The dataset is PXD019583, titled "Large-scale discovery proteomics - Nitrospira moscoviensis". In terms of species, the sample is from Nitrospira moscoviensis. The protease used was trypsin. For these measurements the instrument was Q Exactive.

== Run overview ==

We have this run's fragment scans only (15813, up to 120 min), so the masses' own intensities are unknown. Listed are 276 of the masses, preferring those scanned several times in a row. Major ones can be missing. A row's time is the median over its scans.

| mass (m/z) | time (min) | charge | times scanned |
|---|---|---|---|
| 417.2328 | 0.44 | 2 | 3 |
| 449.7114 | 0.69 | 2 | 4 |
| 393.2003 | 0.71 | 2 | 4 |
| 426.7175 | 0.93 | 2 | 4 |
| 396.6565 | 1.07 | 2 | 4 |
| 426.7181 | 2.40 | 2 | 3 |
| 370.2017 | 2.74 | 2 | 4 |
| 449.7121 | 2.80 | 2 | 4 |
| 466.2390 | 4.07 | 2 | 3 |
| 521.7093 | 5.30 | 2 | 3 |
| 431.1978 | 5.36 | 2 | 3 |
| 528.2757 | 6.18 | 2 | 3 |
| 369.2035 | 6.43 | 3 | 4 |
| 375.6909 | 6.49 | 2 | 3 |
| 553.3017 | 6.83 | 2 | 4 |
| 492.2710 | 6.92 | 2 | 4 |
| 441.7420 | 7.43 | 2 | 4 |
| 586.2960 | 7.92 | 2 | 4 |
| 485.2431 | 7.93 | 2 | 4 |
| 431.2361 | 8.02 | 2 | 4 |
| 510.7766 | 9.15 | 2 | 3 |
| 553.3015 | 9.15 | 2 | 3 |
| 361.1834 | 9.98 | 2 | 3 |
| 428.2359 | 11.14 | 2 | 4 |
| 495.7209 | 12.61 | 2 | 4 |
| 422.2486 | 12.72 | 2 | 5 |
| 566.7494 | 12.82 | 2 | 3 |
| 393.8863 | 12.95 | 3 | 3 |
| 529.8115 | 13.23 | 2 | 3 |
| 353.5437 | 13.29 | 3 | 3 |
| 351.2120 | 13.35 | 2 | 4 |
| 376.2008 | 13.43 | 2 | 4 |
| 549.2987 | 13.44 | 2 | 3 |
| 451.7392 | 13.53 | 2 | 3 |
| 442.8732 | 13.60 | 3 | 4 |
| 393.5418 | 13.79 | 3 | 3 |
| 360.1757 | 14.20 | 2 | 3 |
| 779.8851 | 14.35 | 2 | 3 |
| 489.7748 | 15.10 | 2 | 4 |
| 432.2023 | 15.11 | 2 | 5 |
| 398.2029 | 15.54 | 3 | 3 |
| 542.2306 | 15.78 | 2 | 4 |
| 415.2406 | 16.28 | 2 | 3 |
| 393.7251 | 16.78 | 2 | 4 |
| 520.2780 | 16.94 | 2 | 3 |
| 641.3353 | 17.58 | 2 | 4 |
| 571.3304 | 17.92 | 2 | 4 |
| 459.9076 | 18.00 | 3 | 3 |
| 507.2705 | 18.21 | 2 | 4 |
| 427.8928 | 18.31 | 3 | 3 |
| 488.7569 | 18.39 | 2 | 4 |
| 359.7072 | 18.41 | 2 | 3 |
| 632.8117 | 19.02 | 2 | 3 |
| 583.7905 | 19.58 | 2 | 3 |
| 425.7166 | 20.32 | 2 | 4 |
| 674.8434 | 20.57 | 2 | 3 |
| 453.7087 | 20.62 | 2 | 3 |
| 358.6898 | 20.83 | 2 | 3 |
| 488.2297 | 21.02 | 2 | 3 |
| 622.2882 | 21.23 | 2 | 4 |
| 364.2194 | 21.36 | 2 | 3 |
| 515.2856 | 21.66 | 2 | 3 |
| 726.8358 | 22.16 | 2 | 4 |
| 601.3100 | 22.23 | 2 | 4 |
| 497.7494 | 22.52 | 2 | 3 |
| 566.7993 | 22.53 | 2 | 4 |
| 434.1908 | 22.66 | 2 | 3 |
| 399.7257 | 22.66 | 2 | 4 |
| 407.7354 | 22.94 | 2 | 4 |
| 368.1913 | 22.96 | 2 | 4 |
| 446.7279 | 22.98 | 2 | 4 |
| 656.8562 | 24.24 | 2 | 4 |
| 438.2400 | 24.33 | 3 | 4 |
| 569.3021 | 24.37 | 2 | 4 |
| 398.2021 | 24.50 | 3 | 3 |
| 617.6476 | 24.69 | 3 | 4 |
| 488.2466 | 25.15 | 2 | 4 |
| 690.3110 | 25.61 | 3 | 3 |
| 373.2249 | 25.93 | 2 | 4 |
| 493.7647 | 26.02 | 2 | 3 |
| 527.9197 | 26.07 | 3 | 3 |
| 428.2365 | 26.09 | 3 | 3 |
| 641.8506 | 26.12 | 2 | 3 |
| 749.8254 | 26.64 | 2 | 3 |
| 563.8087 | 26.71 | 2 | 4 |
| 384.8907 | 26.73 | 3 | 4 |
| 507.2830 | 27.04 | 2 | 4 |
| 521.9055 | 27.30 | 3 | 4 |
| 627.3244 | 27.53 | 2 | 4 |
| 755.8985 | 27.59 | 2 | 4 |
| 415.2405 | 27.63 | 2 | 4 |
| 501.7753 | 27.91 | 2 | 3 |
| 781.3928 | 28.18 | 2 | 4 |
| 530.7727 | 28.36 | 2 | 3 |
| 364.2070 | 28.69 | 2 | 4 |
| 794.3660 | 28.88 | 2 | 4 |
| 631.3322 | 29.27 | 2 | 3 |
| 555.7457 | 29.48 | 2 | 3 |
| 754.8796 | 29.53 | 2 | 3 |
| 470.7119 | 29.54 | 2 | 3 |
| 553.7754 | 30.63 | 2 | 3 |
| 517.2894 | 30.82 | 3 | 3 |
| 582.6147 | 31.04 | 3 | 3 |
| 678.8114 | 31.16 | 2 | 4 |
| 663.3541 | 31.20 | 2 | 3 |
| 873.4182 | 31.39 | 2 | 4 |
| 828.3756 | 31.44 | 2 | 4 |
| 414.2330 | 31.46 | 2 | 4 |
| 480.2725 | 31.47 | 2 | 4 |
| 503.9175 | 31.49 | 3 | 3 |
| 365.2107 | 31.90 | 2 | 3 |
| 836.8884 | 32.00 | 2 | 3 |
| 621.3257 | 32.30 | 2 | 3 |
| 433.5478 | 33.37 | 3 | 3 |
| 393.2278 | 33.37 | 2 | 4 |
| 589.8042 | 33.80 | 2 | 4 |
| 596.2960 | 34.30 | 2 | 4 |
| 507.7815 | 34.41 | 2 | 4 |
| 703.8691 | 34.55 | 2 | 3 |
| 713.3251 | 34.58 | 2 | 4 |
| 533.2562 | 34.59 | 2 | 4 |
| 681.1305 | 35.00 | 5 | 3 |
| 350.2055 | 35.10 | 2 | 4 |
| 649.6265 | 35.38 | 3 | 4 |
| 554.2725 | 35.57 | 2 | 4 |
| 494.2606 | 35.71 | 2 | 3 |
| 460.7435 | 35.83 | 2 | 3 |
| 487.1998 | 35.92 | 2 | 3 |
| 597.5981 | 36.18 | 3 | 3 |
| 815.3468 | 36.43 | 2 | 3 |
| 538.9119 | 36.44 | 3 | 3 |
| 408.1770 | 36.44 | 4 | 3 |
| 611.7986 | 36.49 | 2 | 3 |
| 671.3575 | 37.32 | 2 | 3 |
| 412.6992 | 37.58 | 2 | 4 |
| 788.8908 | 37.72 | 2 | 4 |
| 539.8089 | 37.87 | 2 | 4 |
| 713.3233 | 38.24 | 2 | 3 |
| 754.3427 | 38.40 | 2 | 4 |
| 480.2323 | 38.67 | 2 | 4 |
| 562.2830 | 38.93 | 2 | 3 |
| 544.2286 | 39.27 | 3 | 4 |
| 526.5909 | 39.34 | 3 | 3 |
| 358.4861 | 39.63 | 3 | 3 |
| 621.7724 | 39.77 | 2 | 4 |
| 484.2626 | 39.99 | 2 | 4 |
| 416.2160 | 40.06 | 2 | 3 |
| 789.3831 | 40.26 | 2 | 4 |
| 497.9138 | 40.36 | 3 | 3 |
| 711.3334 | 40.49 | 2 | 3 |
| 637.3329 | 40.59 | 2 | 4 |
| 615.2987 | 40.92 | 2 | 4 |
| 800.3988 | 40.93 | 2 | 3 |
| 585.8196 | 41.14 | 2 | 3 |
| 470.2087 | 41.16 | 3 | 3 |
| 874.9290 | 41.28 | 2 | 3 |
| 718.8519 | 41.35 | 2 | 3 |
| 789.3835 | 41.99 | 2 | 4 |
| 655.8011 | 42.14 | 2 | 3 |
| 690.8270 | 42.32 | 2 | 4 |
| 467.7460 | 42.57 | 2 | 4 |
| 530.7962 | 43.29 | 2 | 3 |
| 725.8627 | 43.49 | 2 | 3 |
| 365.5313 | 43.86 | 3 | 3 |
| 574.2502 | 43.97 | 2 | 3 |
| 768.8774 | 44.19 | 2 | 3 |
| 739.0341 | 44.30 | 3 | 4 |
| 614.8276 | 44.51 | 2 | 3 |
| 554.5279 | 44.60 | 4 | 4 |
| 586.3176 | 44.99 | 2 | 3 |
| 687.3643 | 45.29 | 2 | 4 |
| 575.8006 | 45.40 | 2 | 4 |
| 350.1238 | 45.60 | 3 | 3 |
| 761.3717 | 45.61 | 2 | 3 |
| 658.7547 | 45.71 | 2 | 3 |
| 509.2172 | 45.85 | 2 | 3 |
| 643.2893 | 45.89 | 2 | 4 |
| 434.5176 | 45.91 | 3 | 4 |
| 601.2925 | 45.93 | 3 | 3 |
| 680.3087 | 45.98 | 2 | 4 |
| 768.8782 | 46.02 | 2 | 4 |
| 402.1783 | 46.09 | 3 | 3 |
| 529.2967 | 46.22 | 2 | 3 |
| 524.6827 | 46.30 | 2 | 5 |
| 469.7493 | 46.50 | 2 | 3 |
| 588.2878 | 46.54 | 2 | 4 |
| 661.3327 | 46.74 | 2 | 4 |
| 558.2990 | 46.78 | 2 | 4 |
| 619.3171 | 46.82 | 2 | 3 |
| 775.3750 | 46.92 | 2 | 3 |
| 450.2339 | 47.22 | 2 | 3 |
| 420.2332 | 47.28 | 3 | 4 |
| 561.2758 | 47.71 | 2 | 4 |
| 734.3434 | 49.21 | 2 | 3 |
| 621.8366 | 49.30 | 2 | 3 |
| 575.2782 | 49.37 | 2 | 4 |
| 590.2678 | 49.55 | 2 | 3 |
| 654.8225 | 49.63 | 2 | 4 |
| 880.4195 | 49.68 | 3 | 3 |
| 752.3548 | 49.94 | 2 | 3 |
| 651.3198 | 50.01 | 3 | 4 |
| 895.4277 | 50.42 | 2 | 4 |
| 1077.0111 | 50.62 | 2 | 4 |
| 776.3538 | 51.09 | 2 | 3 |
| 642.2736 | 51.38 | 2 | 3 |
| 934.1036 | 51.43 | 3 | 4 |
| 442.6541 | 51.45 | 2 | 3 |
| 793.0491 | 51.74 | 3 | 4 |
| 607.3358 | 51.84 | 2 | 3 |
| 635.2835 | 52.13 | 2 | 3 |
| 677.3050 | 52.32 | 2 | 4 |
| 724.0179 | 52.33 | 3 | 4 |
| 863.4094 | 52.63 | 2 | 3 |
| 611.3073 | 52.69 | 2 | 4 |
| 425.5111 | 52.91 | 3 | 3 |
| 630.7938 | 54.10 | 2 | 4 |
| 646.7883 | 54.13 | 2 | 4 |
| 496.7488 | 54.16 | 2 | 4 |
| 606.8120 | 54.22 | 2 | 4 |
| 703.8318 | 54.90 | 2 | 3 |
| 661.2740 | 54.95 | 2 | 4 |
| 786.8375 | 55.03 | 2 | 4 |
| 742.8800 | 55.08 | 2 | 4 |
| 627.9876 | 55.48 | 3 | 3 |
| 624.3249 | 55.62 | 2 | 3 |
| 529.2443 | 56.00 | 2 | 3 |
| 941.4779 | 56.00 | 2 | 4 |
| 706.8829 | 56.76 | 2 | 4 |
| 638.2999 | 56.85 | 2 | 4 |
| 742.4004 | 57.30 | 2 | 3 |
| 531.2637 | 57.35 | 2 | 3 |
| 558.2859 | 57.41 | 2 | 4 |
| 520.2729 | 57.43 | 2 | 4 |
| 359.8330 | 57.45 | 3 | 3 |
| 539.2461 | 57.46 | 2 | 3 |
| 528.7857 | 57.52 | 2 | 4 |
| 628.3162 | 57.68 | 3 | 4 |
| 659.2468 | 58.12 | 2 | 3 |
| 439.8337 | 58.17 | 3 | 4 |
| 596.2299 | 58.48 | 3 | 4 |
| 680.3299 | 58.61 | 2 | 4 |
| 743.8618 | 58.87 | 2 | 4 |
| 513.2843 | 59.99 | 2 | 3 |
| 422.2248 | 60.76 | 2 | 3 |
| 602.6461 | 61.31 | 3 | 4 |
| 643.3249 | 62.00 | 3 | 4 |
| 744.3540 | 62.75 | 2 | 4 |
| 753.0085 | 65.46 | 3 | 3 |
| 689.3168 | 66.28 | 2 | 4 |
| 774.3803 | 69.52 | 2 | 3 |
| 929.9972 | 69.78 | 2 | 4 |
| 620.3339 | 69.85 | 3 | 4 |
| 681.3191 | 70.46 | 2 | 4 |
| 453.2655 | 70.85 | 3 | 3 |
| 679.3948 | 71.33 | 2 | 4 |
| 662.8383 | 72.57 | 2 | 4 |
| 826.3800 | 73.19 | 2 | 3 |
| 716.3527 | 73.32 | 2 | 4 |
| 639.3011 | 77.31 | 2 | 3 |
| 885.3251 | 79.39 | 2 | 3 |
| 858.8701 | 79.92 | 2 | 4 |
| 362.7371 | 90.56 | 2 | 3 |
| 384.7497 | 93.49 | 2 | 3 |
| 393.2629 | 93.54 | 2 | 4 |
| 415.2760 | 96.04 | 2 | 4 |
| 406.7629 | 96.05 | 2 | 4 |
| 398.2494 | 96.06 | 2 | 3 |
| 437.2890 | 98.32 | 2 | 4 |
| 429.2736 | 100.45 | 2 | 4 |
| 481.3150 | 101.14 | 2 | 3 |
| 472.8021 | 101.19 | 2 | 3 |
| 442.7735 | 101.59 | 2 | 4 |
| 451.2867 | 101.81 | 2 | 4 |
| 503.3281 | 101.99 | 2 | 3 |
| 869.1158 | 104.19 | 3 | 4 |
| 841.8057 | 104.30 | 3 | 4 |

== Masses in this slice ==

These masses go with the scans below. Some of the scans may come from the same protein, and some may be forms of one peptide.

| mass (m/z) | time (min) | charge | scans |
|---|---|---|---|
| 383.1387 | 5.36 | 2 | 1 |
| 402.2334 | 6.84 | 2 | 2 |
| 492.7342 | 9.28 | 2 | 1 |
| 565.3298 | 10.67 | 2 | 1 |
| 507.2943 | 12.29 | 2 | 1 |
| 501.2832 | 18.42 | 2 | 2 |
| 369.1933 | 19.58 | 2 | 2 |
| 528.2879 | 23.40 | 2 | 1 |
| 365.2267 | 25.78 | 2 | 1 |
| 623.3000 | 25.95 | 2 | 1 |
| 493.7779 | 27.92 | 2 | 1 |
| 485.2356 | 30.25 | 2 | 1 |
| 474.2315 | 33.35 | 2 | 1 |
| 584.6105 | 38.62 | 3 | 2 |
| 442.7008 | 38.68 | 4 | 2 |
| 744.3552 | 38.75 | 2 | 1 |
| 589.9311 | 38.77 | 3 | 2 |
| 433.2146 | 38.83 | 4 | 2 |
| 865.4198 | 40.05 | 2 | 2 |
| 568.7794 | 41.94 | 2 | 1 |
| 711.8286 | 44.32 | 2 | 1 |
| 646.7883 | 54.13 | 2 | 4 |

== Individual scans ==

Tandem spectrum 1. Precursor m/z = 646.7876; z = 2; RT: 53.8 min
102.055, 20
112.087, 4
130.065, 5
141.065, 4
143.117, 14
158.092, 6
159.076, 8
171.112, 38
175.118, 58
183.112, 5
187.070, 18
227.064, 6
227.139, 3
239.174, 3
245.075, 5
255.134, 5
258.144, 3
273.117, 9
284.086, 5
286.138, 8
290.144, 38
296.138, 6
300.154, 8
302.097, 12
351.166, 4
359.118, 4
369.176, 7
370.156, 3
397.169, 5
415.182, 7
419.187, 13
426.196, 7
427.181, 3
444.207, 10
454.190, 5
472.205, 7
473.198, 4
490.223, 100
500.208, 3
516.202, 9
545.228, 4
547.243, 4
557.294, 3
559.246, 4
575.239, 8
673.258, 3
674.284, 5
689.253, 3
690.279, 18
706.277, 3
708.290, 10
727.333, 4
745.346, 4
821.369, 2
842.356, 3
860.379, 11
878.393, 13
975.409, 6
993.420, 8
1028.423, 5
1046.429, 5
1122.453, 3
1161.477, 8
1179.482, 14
ID: IGEDGLW(diox)AEDR
How sure: strong, 90%
Protein: Putative Nitrite oxidoreductase, beta subunit (NITMOv2_4533, A0A0K2GJX9)
Ion assignments: 490.223 = y4; 175.118 = y1; 171.112 = b2; 290.144 = y2; 102.055 = imm. E; 187.070 = GE internal; 690.279 = y5-H2O; 1179.482 = y10; 143.117 = a2; 878.393 = y7; 419.187 = y3; 302.097 = GED internal; 860.379 = y7-H2O; 708.290 = y5; 444.207 = a5; 273.117 = y2-NH3; 300.154 = b3; 159.076 = GE-CO internal; 993.420 = y8; 1161.477 = y10-H2O; 286.138 = DGL internal; 415.182 = b4; 472.205 = b5; 227.064 = ED-H2O internal; 975.409 = y8-H2O; 158.092 = y1-NH3; 245.075 = ED internal; 284.086 = GED-H2O internal; 397.169 = b4-H2O; 454.190 = b5-H2O; 112.087 = imm. R-NH3; 359.118 = GEDG internal; 473.198 = y4-NH3; 1122.453 = y9; 821.369 = y6

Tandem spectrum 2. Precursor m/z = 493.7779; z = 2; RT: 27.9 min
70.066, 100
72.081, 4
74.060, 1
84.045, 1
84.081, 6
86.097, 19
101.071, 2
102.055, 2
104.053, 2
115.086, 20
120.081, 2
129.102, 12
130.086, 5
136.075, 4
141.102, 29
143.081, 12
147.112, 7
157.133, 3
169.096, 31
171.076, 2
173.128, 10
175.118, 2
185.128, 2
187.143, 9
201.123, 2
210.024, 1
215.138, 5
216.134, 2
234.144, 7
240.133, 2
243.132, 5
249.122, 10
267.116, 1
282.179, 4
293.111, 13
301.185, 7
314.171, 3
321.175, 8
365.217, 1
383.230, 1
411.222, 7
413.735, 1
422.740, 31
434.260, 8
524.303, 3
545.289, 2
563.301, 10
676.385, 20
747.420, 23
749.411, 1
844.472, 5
ID: AAPAIELSSK
How sure: very strong, 99%
Protein: IPT/TIG domain-containing protein (NITMOv2_2480, A0A0K2GD69)
Ion assignments: 70.066 = imm. P; 169.096 = AP internal; 422.740 = y8 2+; 141.102 = AP-CO internal; 747.420 = y7; 115.086 = a2; 676.385 = y6; 86.097 = imm. L/I; 143.081 = b2; 129.102 = y1-H2O; 563.301 = y5; 173.128 = LS-CO internal; 434.260 = y4; 321.175 = y3; 411.222 = PAIE internal; 234.144 = y2; 147.112 = y1; 84.081 = imm. K-NH3; 844.472 = y8; 215.138 = IE-CO internal; 130.086 = y1-NH3; 243.132 = IE internal; 282.179 = PAI internal; 314.171 = AIE internal; 524.303 = PAIEL internal; 157.133 = AI-CO internal; 201.123 = LS internal; 185.128 = AI internal; 216.134 = y2-H2O; 240.133 = b3; 102.055 = imm. E; 545.289 = y5-H2O; 84.045 = imm. E-H2O; 413.735 = y8-H2O 2+

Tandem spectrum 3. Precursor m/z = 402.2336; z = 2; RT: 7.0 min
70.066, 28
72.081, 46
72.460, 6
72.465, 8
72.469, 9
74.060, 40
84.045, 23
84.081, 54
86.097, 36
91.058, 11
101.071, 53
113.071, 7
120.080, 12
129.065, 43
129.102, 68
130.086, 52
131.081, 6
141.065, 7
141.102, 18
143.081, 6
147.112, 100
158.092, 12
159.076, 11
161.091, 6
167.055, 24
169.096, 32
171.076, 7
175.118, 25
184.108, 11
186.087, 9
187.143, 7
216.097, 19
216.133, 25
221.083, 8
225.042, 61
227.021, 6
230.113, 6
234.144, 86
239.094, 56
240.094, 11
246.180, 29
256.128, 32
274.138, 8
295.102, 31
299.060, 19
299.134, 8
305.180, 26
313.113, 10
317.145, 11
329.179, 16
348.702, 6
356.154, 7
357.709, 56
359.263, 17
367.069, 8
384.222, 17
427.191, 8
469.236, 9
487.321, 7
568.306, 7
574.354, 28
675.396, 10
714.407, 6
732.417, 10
ID: AGTSQLVK
How sure: very strong, 99%
Protein: Elongation factor Ts (tsf, A0A0K2GC36)
Ion assignments: 147.112 = y1; 129.102 = y1-H2O; 357.709 = y7-H2O 2+; 84.081 = imm. K-NH3; 101.071 = a2; 130.086 = y1-NH3; 72.081 = imm. V; 129.065 = b2; 74.060 = imm. T; 86.097 = imm. L/I; 246.180 = y2; 574.354 = y5; 84.045 = imm. Q-NH3; 359.263 = y3; 329.179 = SQL internal; 317.145 = b4; 732.417 = y7; 675.396 = y6; 299.134 = b4-H2O; 427.191 = b5-H2O; 487.321 = y4; 714.407 = y7-H2O; 230.113 = b3

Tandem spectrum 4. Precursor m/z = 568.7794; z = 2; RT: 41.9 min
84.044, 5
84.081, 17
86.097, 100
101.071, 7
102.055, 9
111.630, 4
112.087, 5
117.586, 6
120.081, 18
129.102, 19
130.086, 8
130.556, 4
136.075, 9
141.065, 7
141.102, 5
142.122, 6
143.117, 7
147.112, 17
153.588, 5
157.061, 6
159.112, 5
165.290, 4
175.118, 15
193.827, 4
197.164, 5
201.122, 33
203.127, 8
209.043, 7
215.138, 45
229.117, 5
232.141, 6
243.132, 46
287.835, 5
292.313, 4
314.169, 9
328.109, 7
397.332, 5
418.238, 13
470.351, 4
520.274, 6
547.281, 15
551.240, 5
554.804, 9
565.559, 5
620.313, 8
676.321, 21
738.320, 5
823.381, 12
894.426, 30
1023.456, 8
ID: LEAFEESVGR
How sure: very strong, 99%
Protein: Lipoprotein SmpA/OmlA domain-containing protein (NITMOv2_4715, A0A0K2GJQ8)
Ion assignments: 86.097 = imm. L/I; 243.132 = b2; 215.138 = a2; 894.426 = y8; 676.321 = y6; 120.081 = imm. F; 547.281 = y5; 175.118 = y1; 418.238 = y4; 823.381 = y7; 314.169 = b3; 102.055 = imm. E; 232.141 = y2; 84.044 = imm. E-H2O; 112.087 = imm. R-NH3

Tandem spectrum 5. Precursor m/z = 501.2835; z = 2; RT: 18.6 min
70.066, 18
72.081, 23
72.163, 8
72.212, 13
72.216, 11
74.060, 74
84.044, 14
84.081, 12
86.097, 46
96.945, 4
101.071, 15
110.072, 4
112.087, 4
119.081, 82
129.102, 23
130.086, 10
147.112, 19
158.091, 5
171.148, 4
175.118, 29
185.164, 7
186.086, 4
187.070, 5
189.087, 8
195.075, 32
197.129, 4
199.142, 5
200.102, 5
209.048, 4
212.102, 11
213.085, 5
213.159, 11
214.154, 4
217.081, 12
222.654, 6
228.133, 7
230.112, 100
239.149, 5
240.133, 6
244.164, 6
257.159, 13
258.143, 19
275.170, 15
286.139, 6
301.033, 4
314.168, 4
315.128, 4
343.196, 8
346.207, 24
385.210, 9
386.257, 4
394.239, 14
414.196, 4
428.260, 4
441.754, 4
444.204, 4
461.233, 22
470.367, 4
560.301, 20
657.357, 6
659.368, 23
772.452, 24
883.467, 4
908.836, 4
ID: TQIVVDAQK
How sure: very strong, 99%
Protein: Uncharacterized protein (NITMOv2_3625, A0A0K2GHC7)
Ion assignments: 230.112 = b2; 74.060 = a1; 86.097 = imm. L/I; 346.207 = y3; 772.452 = y7; 659.368 = y6; 129.102 = y1-H2O; 72.081 = imm. V; 461.233 = y4; 560.301 = y5; 147.112 = y1; 258.143 = y2-NH3; 275.170 = y2; 101.071 = imm. Q; 84.044 = imm. Q-NH3; 257.159 = y2-H2O; 84.081 = imm. K-NH3; 213.159 = IV internal; 212.102 = b2-H2O; 130.086 = y1-NH3; 343.196 = b3; 185.164 = IV-CO internal; 286.139 = VDA internal; 213.085 = b2-NH3; 199.142 = VV internal; 200.102 = AQ internal; 187.070 = DA internal; 314.168 = VVD internal; 441.754 = y8-H2O 2+; 315.128 = DAQ internal; 171.148 = VV-CO internal; 444.204 = y4-NH3; 414.196 = VDAQ internal

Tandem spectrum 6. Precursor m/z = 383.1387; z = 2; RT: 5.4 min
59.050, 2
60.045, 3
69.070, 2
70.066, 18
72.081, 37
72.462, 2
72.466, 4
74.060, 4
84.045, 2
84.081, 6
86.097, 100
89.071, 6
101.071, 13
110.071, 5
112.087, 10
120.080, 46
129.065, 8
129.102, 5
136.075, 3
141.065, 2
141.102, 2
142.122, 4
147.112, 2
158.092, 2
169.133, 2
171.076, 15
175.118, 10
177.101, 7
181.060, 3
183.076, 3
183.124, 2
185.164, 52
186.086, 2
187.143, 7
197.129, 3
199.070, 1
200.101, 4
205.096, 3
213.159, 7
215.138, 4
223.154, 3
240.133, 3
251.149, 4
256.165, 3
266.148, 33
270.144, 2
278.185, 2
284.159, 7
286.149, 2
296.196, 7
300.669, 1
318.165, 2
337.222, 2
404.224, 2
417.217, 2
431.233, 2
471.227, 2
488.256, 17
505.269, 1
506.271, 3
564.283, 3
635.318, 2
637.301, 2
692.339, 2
ID: unknown

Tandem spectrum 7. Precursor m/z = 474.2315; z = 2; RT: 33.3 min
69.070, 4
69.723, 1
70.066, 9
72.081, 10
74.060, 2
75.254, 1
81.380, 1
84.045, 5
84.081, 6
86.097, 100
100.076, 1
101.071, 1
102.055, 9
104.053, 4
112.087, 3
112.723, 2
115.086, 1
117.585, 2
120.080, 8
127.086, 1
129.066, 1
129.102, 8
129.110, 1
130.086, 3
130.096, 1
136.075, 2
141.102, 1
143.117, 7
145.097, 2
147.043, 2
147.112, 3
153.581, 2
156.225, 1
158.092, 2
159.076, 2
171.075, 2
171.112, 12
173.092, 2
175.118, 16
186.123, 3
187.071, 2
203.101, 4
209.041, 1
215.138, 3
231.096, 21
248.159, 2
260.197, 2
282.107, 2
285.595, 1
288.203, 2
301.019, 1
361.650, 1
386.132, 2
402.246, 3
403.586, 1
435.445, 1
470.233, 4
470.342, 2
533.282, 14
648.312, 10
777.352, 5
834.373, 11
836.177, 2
ID: IGEN(deam)MNIR
How sure: very strong, 99%
Protein: Elongation factor Ts (tsf, A0A0K2GC36)
Ion assignments: 86.097 = imm. L/I; 175.118 = y1; 533.282 = y4; 171.112 = b2; 834.373 = y7; 648.312 = y5; 102.055 = imm. E; 143.117 = a2; 84.045 = imm. E-H2O; 777.352 = y6; 104.053 = imm. M; 112.087 = imm. R-NH3; 402.246 = y3; 159.076 = GE-CO internal; 158.092 = y1-NH3; 187.071 = GE internal; 288.203 = y2

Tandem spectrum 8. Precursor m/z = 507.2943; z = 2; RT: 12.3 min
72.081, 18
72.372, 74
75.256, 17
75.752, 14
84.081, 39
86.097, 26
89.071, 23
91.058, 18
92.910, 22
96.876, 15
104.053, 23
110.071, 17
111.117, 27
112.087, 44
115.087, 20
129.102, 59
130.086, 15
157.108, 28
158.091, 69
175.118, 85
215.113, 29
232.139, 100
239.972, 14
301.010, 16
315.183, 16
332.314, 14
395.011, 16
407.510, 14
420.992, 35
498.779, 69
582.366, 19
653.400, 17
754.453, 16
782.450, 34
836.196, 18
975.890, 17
ID: RQILAAEGR
How sure: very strong, 99%
Protein: Tryptophan synthase beta chain (trpB, A0A0K2GDL4)
Ion assignments: 232.139 = y2; 175.118 = y1; 158.091 = y1-NH3; 498.779 = parent-NH3 2+; 112.087 = imm. R-NH3; 782.450 = b7; 215.113 = y2-NH3; 157.108 = y1-H2O; 86.097 = imm. L/I; 582.366 = b5; 653.400 = b6; 754.453 = a7

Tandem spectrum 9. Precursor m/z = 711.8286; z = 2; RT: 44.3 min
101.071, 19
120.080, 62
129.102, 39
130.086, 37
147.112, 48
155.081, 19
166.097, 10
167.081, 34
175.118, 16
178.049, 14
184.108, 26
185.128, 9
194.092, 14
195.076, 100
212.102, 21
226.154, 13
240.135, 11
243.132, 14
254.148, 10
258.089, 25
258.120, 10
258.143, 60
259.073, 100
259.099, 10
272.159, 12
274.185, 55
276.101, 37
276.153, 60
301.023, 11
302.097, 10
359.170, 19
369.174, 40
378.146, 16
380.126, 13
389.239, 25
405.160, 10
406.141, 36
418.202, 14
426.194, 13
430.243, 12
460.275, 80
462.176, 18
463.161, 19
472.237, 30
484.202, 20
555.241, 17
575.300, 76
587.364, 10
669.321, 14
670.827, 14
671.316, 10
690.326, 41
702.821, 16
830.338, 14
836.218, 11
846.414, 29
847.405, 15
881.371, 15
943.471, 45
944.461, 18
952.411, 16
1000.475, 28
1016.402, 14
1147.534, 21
ID: QM(ox)FGPGVDN(deam)AIEK
How sure: very strong, 99%
Protein: Putative Nitrite oxidoreductase, beta subunit (NITMOv2_4533, A0A0K2GJX9)
Ion assignments: 259.073 = b2-NH3; 460.275 = y4; 575.300 = y5; 120.080 = imm. F; 258.143 = y2-H2O; 276.153 = y2; 147.112 = y1; 943.471 = y9; 690.326 = y6; 369.174 = PGVD internal; 129.102 = y1-H2O; 276.101 = b2; 130.086 = y1-NH3; 406.141 = b3-NH3; 472.237 = y9 2+; 846.414 = y8; 258.089 = b2-H2O; 389.239 = y3; 212.102 = b2-CH4SO; 484.202 = PGVDN(deam) internal; 359.170 = b3-CH4SO; 155.081 = GP internal; 101.071 = a1; 463.161 = b4-NH3; 462.176 = b4-H2O; 555.241 = PGVDN(deam)A internal; 702.821 = parent-H2O 2+; 830.338 = b8-H2O; 1016.402 = b10-H2O; 243.132 = IE internal; 405.160 = b3-H2O; 254.148 = PGV internal; 302.097 = DN(deam)A internal; 185.128 = AI internal

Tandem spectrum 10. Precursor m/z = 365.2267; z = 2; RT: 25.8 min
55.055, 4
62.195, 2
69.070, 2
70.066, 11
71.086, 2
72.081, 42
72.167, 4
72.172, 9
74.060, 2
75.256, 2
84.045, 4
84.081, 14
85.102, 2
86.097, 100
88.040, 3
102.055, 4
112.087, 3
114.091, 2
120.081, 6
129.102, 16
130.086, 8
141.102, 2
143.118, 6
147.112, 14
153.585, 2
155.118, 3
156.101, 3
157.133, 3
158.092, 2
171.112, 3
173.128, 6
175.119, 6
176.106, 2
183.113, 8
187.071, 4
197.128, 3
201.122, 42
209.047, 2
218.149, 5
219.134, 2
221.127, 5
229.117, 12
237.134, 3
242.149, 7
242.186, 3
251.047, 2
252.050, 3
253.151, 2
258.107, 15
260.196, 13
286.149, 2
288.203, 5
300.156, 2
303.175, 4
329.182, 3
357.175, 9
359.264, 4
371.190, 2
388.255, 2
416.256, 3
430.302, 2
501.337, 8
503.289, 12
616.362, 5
ID: LDAAVLK
How sure: very strong, 99%
Protein: Lysine--tRNA ligase (lysU, A0A0K2GCL3)
Ion assignments: 86.097 = imm. L/I; 72.081 = imm. V; 201.122 = a2; 129.102 = y1-H2O; 258.107 = DAA internal; 84.081 = imm. K-NH3; 147.112 = y1; 260.196 = y2; 229.117 = b2; 357.175 = DAAV internal; 130.086 = y1-NH3; 501.337 = y5; 242.149 = AAV internal; 143.118 = AV-CO internal; 616.362 = y6; 359.264 = y3; 187.071 = DA internal; 171.112 = AV internal; 88.040 = imm. D; 242.186 = y2-H2O; 300.156 = b3; 371.190 = b4; 430.302 = y4

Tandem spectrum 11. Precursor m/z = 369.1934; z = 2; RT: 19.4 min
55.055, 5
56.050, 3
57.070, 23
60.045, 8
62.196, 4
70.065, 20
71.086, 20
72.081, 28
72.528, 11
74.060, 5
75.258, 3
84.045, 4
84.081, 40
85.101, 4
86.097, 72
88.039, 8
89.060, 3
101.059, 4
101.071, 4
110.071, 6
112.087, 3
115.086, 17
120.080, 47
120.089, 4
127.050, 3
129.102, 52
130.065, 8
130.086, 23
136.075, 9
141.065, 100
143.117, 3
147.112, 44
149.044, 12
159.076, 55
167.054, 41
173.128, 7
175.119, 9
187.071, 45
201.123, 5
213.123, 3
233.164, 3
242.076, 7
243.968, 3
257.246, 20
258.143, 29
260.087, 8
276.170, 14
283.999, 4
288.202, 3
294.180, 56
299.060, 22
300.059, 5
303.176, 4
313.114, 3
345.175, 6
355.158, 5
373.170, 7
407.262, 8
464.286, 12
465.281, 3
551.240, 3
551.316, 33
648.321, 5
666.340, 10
ID: ADSGLFK
How sure: very strong, 99%
Protein: Uncharacterized protein (NITMOv2_3625, A0A0K2GHC7)
Ion assignments: 86.097 = imm. L/I; 294.180 = y2; 159.076 = a2; 129.102 = y1-H2O; 120.080 = imm. F; 187.071 = b2; 147.112 = y1; 84.081 = imm. K-NH3; 551.316 = y5; 258.143 = SGL internal; 130.086 = y1-NH3; 276.170 = y2-H2O; 464.286 = y4; 666.340 = y6; 260.087 = DSG internal; 88.039 = imm. D; 407.262 = y3; 60.045 = imm. S; 242.076 = DSG-H2O internal; 373.170 = DSGL internal; 313.114 = b4-H2O

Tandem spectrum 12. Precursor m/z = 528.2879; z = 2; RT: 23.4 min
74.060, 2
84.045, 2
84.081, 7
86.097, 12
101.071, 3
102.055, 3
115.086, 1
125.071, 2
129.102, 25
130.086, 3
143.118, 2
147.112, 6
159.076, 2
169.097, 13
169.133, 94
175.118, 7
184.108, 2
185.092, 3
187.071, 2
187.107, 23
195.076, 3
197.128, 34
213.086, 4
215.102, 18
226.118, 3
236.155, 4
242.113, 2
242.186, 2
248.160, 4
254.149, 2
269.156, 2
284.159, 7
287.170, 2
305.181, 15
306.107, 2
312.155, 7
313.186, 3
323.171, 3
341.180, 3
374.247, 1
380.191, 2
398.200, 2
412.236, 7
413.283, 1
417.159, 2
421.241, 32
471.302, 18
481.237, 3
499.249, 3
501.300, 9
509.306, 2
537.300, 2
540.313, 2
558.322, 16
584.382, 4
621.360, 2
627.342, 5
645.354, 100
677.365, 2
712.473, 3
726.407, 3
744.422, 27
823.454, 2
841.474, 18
ID: VDPVSGPVGTK
How sure: very strong, 99%
Protein: IPT/TIG domain-containing protein (NITMOv2_2480, A0A0K2GD69)
Ion assignments: 645.354 = y7; 169.133 = PV-CO internal; 197.128 = PV internal; 421.241 = y9 2+; 744.422 = y8; 129.102 = y1-H2O; 187.107 = a2; 215.102 = b2; 841.474 = y9; 558.322 = y6; 305.181 = y3; 501.300 = y5; 284.159 = a3; 412.236 = y9-H2O 2+; 84.081 = imm. K-NH3; 312.155 = b3; 147.112 = y1; 627.342 = y7-H2O; 248.160 = y2; 213.086 = DP internal; 341.180 = PVSG internal; 185.092 = DP-CO internal; 130.086 = y1-NH3; 726.407 = y8-H2O; 159.076 = GT internal; 254.149 = GPV internal; 537.300 = PVSGPV internal; 287.170 = y3-H2O; 242.113 = SGP internal; 540.313 = y6-H2O; 74.060 = imm. T

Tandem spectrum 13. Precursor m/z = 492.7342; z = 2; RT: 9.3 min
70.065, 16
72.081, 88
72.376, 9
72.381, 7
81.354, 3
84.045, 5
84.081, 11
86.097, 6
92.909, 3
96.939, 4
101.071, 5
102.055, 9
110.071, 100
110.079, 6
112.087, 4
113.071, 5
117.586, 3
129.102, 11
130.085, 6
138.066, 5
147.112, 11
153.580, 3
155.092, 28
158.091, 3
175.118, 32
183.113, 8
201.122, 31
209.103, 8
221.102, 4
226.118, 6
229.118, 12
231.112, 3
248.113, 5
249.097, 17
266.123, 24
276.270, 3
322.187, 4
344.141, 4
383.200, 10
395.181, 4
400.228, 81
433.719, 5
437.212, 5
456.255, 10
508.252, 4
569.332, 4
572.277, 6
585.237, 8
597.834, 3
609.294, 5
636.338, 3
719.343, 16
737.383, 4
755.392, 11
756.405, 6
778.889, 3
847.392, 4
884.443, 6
ID: HQFGDPQR
How sure: very strong, 99%
Protein: Lipoprotein SmpA/OmlA domain-containing protein (NITMOv2_4715, A0A0K2GJQ8)
Ion assignments: 110.071 = imm. H; 400.228 = y3; 175.118 = y1; 266.123 = b2; 249.097 = b2-NH3; 719.343 = y6; 70.065 = imm. P; 383.200 = y3-NH3; 585.237 = b5; 226.118 = PQ internal; 572.277 = y5; 101.071 = imm. Q; 248.113 = b2-H2O; 84.045 = imm. Q-NH3; 112.087 = imm. R-NH3; 395.181 = b3-H2O; 158.091 = y1-NH3

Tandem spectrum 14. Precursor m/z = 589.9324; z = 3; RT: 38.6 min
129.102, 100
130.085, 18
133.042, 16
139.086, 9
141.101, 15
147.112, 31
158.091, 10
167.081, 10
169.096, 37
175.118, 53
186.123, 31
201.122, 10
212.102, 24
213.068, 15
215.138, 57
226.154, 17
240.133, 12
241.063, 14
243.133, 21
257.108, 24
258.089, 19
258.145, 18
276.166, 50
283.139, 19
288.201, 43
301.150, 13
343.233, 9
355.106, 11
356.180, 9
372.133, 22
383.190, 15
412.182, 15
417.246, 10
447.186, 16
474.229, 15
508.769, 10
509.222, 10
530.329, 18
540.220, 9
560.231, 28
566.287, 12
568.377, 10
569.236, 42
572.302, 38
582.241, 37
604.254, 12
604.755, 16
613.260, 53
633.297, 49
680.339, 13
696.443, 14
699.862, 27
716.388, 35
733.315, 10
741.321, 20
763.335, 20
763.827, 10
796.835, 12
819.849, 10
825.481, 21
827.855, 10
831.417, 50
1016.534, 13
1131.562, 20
ID: IEGKDPLTGGEPMETR plus a calcium ion in place of two protons (+37.947 Da), site not determined
How sure: weak, 40%
Protein: Putative Nitrite oxidoreductase, beta subunit (NITMOv2_4533, A0A0K2GJX9), if the peptide is right
Ion assignments: 215.138 = a2; 175.118 = y1; 613.260 = y11 2+; 276.166 = y2; 633.297 = y5; 243.133 = b2; 763.335 = y14 2+; 604.755 = y11-H2O 2+ isotope; 301.150 = GKD internal; 604.254 = y11-H2O 2+; 158.091 = y1-NH3; 509.222 = y14 3+; 827.855 = y15 2+

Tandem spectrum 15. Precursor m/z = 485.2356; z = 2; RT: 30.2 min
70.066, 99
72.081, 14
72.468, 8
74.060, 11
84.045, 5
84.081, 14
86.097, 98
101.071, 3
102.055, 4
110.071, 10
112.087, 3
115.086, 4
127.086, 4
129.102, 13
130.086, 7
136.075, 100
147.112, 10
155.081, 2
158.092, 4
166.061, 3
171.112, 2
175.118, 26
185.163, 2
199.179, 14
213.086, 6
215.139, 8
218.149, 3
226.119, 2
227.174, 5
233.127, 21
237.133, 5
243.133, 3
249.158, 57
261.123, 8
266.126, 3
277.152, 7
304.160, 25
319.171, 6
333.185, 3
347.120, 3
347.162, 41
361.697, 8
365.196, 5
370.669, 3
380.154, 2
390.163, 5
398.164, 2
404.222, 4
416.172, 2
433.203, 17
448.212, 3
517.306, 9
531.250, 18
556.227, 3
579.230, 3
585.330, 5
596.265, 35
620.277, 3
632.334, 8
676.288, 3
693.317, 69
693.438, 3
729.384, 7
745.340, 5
ID: LYPYEER
How sure: very strong, 98%
Protein: Putative Nitrite oxidoreductase, beta subunit (NITMOv2_4533, A0A0K2GJX9)
Ion assignments: 136.075 = imm. Y; 70.066 = imm. P; 86.097 = imm. L/I; 693.317 = y5; 249.158 = a2; 347.162 = y5 2+; 596.265 = y4; 175.118 = y1; 304.160 = y2; 233.127 = YP-CO internal; 433.203 = y3; 261.123 = YP internal; 277.152 = b2; 390.163 = PYE internal; 84.045 = imm. E-H2O; 158.092 = y1-NH3; 102.055 = imm. E; 112.087 = imm. R-NH3; 676.288 = y5-NH3; 416.172 = y3-NH3

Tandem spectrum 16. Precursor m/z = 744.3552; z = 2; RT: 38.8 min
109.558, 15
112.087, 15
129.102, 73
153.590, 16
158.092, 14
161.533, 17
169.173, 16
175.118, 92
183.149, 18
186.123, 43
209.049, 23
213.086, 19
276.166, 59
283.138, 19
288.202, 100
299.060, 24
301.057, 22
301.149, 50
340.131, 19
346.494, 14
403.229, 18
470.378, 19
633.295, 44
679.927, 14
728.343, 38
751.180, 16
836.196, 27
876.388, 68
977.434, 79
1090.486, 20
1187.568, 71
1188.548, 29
ID: GKDPLTGGEPMETR
How sure: very strong, 99%
Protein: Putative Nitrite oxidoreductase, beta subunit (NITMOv2_4533, A0A0K2GJX9)
Ion assignments: 175.118 = y1; 977.434 = y9; 1187.568 = y11; 876.388 = y8; 276.166 = y2; 301.149 = b3; 633.295 = y5; 186.123 = b2; 283.138 = b3-H2O; 213.086 = DP internal; 112.087 = imm. R-NH3; 158.092 = y1-NH3

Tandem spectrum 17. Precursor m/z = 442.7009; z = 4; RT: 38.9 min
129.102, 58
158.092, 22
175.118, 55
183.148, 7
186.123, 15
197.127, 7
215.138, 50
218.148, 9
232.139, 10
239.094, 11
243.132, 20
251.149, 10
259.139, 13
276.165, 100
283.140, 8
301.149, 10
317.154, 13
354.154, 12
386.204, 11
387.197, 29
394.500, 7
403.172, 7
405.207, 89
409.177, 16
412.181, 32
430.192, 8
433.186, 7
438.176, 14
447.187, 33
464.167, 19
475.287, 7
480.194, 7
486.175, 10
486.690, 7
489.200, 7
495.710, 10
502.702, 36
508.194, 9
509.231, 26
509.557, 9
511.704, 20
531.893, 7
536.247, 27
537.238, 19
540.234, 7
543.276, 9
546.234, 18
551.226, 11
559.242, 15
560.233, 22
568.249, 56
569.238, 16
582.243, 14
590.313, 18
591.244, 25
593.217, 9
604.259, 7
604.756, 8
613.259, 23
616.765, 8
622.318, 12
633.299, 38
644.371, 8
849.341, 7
Relative to scan 16, the neutral mass is about 280.08 Da heavier. The peaks in common include scan 16's y1, y2 and y5.
ID: IEGKDPLTGGEPMETR with a calcium ion in place of two protons (+37.947 Da) (unlocalised)
How sure: strong, 90%
Protein: Putative Nitrite oxidoreductase, beta subunit (NITMOv2_4533, A0A0K2GJX9)
Ion assignments: 276.165 = y2; 405.207 = y3; 568.249 = b11 2+; 175.118 = y1; 215.138 = a2; 633.299 = y5; 387.197 = y3-H2O; 536.247 = y4; 613.259 = y11 2+; 158.092 = y1-NH3; 243.132 = b2; 559.242 = b11-H2O 2+; 186.123 = GK internal; 317.154 = y5 2+; 259.139 = y2-NH3; 622.318 = b6-H2O; 301.149 = GKD internal; 543.276 = b5; 508.194 = y9 2+; 604.756 = y11-H2O 2+ isotope; 430.192 = EGKD internal; 604.259 = y11-H2O 2+

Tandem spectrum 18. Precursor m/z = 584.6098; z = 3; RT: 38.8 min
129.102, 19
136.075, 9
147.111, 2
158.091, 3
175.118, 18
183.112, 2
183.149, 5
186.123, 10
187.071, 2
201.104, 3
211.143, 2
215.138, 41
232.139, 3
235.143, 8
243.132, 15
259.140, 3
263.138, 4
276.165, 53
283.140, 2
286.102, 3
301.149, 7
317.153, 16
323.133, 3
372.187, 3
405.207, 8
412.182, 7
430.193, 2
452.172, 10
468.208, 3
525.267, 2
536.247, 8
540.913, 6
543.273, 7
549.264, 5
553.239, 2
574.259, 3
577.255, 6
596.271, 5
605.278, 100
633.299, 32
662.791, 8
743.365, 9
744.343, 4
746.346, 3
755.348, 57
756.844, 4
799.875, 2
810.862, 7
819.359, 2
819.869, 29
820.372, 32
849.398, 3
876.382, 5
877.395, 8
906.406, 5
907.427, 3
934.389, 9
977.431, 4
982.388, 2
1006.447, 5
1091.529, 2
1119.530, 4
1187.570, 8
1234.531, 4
Against scan 17, the neutral mass is about 15.97 Da lighter. Shared peaks include scan 17's b2, y1, y2, y3, y4, y5 and y5 2+.
ID: IEGKDPLTGGEPMETR with a sodium ion in place of a proton (+21.982 Da); the site is not settled
How sure: strong, 90%
Protein: Putative Nitrite oxidoreductase, beta subunit (NITMOv2_4533, A0A0K2GJX9)
Ion assignments: 755.348 = y14 2+; 276.165 = y2; 215.138 = a2; 820.372 = y15 2+ isotope; 633.299 = y5; 819.869 = y15 2+; 175.118 = y1; 317.153 = y5 2+; 243.132 = b2; 452.172 = EGKD(na) internal; 186.123 = GK internal; 1187.570 = y11; 405.207 = y3; 662.791 = y12 2+; 536.247 = y4; 810.862 = y15-H2O 2+; 183.149 = PL-CO internal; 876.382 = y8; 977.431 = y9; 1119.530 = b11; 158.091 = y1-NH3; 746.346 = y14-H2O 2+; 259.140 = y2-NH3; 323.133 = GKD(na) internal; 211.143 = PL internal; 819.359 = y7; 187.071 = EG internal; 1091.529 = a11

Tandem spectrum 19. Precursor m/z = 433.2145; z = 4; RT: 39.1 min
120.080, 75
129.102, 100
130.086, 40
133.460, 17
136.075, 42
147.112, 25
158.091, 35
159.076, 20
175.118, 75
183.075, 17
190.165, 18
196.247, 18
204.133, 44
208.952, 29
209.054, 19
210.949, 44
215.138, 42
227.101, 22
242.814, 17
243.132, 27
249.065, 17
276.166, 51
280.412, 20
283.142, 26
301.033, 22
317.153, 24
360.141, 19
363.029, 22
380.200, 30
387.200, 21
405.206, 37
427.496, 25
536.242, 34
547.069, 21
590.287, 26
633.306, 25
Against scan 18, the neutral mass is about 21.98 Da lighter. Recurring here: scan 18's b2, y1, y2, y3, y4 and y5 2+.
ID: IEGKDPLTGGEPMETR
How sure: strong, 90%
Protein: Putative Nitrite oxidoreductase, beta subunit (NITMOv2_4533, A0A0K2GJX9)
Ion assignments: 175.118 = y1; 276.166 = y2; 215.138 = a2; 405.206 = y3; 158.091 = y1-NH3; 536.242 = y4; 243.132 = b2; 317.153 = y5 2+; 387.200 = y3-H2O

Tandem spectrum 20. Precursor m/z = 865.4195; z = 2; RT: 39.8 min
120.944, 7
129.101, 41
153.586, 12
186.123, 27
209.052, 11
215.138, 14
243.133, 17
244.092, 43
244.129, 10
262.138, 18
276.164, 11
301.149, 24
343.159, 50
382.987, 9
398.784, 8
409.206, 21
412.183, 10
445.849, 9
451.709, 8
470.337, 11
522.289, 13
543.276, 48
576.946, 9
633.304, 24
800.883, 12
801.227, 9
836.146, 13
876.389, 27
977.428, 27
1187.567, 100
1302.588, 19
Compared with scan 18, this peptide measures about 21.98 Da lighter. The peaks in common include that scan's b2, y2, y5, y8, y9 and y11.
ID: IEGKDPLTGGEPMETR
How sure: strong, 90%
Protein: Putative Nitrite oxidoreductase, beta subunit (NITMOv2_4533, A0A0K2GJX9)
Ion assignments: 1187.567 = y11; 543.276 = b5; 244.092 = GGE internal; 977.428 = y9; 186.123 = GK internal; 876.389 = y8; 301.149 = GKD internal; 633.304 = y5; 1302.588 = y12; 243.133 = b2; 215.138 = a2; 276.164 = y2; 244.129 = KD internal

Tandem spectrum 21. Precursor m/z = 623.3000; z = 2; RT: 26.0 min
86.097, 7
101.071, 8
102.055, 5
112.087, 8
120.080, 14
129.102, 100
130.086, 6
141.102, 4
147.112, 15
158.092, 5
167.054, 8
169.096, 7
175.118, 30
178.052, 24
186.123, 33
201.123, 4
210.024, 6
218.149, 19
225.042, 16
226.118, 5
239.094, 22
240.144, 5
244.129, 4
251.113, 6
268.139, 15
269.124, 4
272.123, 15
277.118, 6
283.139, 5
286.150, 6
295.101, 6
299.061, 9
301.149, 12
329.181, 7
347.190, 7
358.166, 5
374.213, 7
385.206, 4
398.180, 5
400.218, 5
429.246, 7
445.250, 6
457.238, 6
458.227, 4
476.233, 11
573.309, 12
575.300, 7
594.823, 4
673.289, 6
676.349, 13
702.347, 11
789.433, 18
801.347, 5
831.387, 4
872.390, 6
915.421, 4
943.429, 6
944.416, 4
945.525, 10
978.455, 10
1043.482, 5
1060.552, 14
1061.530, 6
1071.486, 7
ID: (pyro)-QRFEEQAAQR
How sure: very strong, 99%
Protein: Lysine--tRNA ligase (lysU, A0A0K2GCL3)
Ion assignments: 175.118 = y1; 268.139 = b2; 120.080 = imm. F; 573.309 = y5; 702.347 = y6; 978.455 = y8; 112.087 = imm. R-NH3; 101.071 = imm. Q; 1071.486 = b9; 374.213 = y3; 445.250 = y4; 943.429 = b8; 872.390 = b7; 251.113 = b2-NH3; 286.150 = y2-NH3; 673.289 = b5; 102.055 = imm. E; 398.180 = b3-NH3; 801.347 = b6; 158.092 = y1-NH3; 1043.482 = a9; 240.144 = a2; 831.387 = y7

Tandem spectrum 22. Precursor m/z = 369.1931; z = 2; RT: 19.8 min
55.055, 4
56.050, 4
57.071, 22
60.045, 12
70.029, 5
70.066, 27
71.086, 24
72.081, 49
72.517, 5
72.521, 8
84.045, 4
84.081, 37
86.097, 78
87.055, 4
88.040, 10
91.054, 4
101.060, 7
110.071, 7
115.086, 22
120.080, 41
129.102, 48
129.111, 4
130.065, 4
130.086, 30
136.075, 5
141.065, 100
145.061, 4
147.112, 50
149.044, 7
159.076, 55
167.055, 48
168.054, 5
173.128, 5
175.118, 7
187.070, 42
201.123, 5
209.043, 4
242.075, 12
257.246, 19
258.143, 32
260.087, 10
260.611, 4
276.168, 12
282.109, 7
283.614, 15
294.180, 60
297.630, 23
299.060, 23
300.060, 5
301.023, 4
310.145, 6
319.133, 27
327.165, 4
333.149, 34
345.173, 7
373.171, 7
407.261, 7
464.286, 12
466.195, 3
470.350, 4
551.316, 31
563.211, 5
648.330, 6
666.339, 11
The same precursor as scan 11 and at about the same time. Recurring here: scan 11's b2, y1, y2, y3, y4, y5 and y6.
ID: ADSGLFK
How sure: very strong, 99%
Protein: Uncharacterized protein (NITMOv2_3625, A0A0K2GHC7)
Ion assignments: 86.097 = imm. L/I; 294.180 = y2; 159.076 = a2; 147.112 = y1; 129.102 = y1-H2O; 187.070 = b2; 120.080 = imm. F; 84.081 = imm. K-NH3; 258.143 = SGL internal; 551.316 = y5; 130.086 = y1-NH3; 60.045 = imm. S; 276.168 = y2-H2O; 242.075 = DSG-H2O internal; 464.286 = y4; 666.339 = y6; 88.040 = imm. D; 260.087 = DSG internal; 407.261 = y3; 373.171 = DSGL internal; 648.330 = y6-H2O

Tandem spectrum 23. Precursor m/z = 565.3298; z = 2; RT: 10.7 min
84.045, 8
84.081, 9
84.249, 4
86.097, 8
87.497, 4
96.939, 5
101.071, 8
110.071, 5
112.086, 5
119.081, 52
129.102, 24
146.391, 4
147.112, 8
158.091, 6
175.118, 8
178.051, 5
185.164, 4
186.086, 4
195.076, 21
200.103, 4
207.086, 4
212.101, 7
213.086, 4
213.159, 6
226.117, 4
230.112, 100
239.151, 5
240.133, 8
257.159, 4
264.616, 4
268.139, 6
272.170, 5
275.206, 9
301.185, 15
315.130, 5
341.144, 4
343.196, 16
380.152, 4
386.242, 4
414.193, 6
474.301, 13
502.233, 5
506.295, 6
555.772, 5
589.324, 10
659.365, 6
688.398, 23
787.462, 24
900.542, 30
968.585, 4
Relative to scan 5, the neutral mass is about 128.09 Da heavier. The peaks in common include that scan's b2, b3 and y1. Shifted by that mass: scan 5's y3 to 474.301 (y4 here), y4 to 589.324 (y5 here), y5 to 688.398 (y6 here), y6 to 787.462 (y7 here), y7 to 900.542 (y8 here).
ID: TQIVVDAQKK
How sure: very strong, 99%
Protein: Uncharacterized protein (NITMOv2_3625, A0A0K2GHC7)
Ion assignments: 230.112 = b2; 900.542 = y8; 129.102 = y1-H2O; 787.462 = y7; 688.398 = y6; 343.196 = b3; 474.301 = y4; 589.324 = y5; 275.206 = y2; 84.081 = imm. K-NH3; 147.112 = y1; 86.097 = imm. L/I; 84.045 = imm. Q-NH3; 101.071 = imm. Q; 212.101 = b2-H2O; 414.193 = VDAQ internal; 213.159 = IV internal; 506.295 = y9-NH3 2+; 315.130 = DAQ internal; 257.159 = QK internal; 200.103 = AQ internal; 185.164 = IV-CO internal; 213.086 = b2-NH3

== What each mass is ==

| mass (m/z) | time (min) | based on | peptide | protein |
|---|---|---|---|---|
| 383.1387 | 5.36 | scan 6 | unknown | - |
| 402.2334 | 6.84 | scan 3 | AGTSQLVK | tsf |
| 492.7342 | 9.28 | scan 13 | HQFGDPQR | Lipoprotein SmpA/OmlA domain-containing protein (A0A0K2GJQ8) |
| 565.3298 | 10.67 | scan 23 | TQIVVDAQKK | Uncharacterized protein (A0A0K2GHC7) |
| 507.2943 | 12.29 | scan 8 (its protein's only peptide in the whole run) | RQILAAEGR | trpB (rests on one peptide) |
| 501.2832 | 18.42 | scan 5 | TQIVVDAQK | Uncharacterized protein (A0A0K2GHC7) |
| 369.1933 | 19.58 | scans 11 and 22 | ADSGLFK | Uncharacterized protein (A0A0K2GHC7) |
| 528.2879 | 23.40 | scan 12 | VDPVSGPVGTK | IPT/TIG domain-containing protein (A0A0K2GD69) |
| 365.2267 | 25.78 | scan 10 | LDAAVLK | lysU |
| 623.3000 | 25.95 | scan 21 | (pyro)-QRFEEQAAQR | lysU |
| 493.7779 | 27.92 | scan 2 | AAPAIELSSK | IPT/TIG domain-containing protein (A0A0K2GD69) |
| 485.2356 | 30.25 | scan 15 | LYPYEER | Putative Nitrite oxidoreductase, beta subunit (A0A0K2GJX9) |
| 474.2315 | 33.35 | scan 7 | IGEN(deam)MNIR | tsf |
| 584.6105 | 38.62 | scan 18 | IEGKDPLTGGEPMETR with a sodium ion in place of a proton (+21.982 Da) (unlocalised) | Putative Nitrite oxidoreductase, beta subunit (A0A0K2GJX9) |
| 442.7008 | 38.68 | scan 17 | IEGKDPLTGGEPMETR with a calcium ion in place of two protons (+37.947 Da) (unlocalised) | Putative Nitrite oxidoreductase, beta subunit (A0A0K2GJX9) |
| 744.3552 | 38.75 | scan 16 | GKDPLTGGEPMETR | Putative Nitrite oxidoreductase, beta subunit (A0A0K2GJX9) |
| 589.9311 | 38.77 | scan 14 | IEGKDPLTGGEPMETR with a calcium ion in place of two protons (+37.947 Da); the site is not settled (only a guess) | Putative Nitrite oxidoreductase, beta subunit (A0A0K2GJX9), if the peptide is right |
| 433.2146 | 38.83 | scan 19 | IEGKDPLTGGEPMETR | Putative Nitrite oxidoreductase, beta subunit (A0A0K2GJX9) |
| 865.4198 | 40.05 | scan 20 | IEGKDPLTGGEPMETR | Putative Nitrite oxidoreductase, beta subunit (A0A0K2GJX9) |
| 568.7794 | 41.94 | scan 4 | LEAFEESVGR | Lipoprotein SmpA/OmlA domain-containing protein (A0A0K2GJQ8) |
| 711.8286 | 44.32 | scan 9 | QM(ox)FGPGVDN(deam)AIEK | Putative Nitrite oxidoreductase, beta subunit (A0A0K2GJX9) |
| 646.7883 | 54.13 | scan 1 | IGEDGLW(diox)AEDR | Putative Nitrite oxidoreductase, beta subunit (A0A0K2GJX9) |

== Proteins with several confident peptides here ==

- Scans 1, 9, 15, 16, 17, 18, 19 and 20: 5 peptides of Putative Nitrite oxidoreductase, beta subunit (NITMOv2_4533, A0A0K2GJX9). These scans cover residues 14-20, 253-268, 285-295 and 337-349 of its 429 residues. Scan 14 may belong here too.
- Scans 2 and 12: 2 peptides of IPT/TIG domain-containing protein (NITMOv2_2480, A0A0K2GD69). These scans cover residues 24-33 and 216-226 of its 568 residues.
- Scans 3 and 7: 2 peptides of Elongation factor Ts (tsf, A0A0K2GC36). These scans cover residues 2-9 and 181-188 of its 198 residues.
- Scans 4 and 13: 2 peptides of Lipoprotein SmpA/OmlA domain-containing protein (NITMOv2_4715, A0A0K2GJQ8). These scans cover residues 26-35 and 43-50 of its 97 residues.
- Scans 5, 11, 22 and 23: 3 peptides of Uncharacterized protein (NITMOv2_3625, A0A0K2GHC7). These scans cover residues 217-226 and 247-253 of its 337 residues.
- Scans 10 and 21: 2 peptides of Lysine--tRNA ligase (lysU, A0A0K2GCL3). These scans cover residues 328-334 and 426-435 of its 494 residues.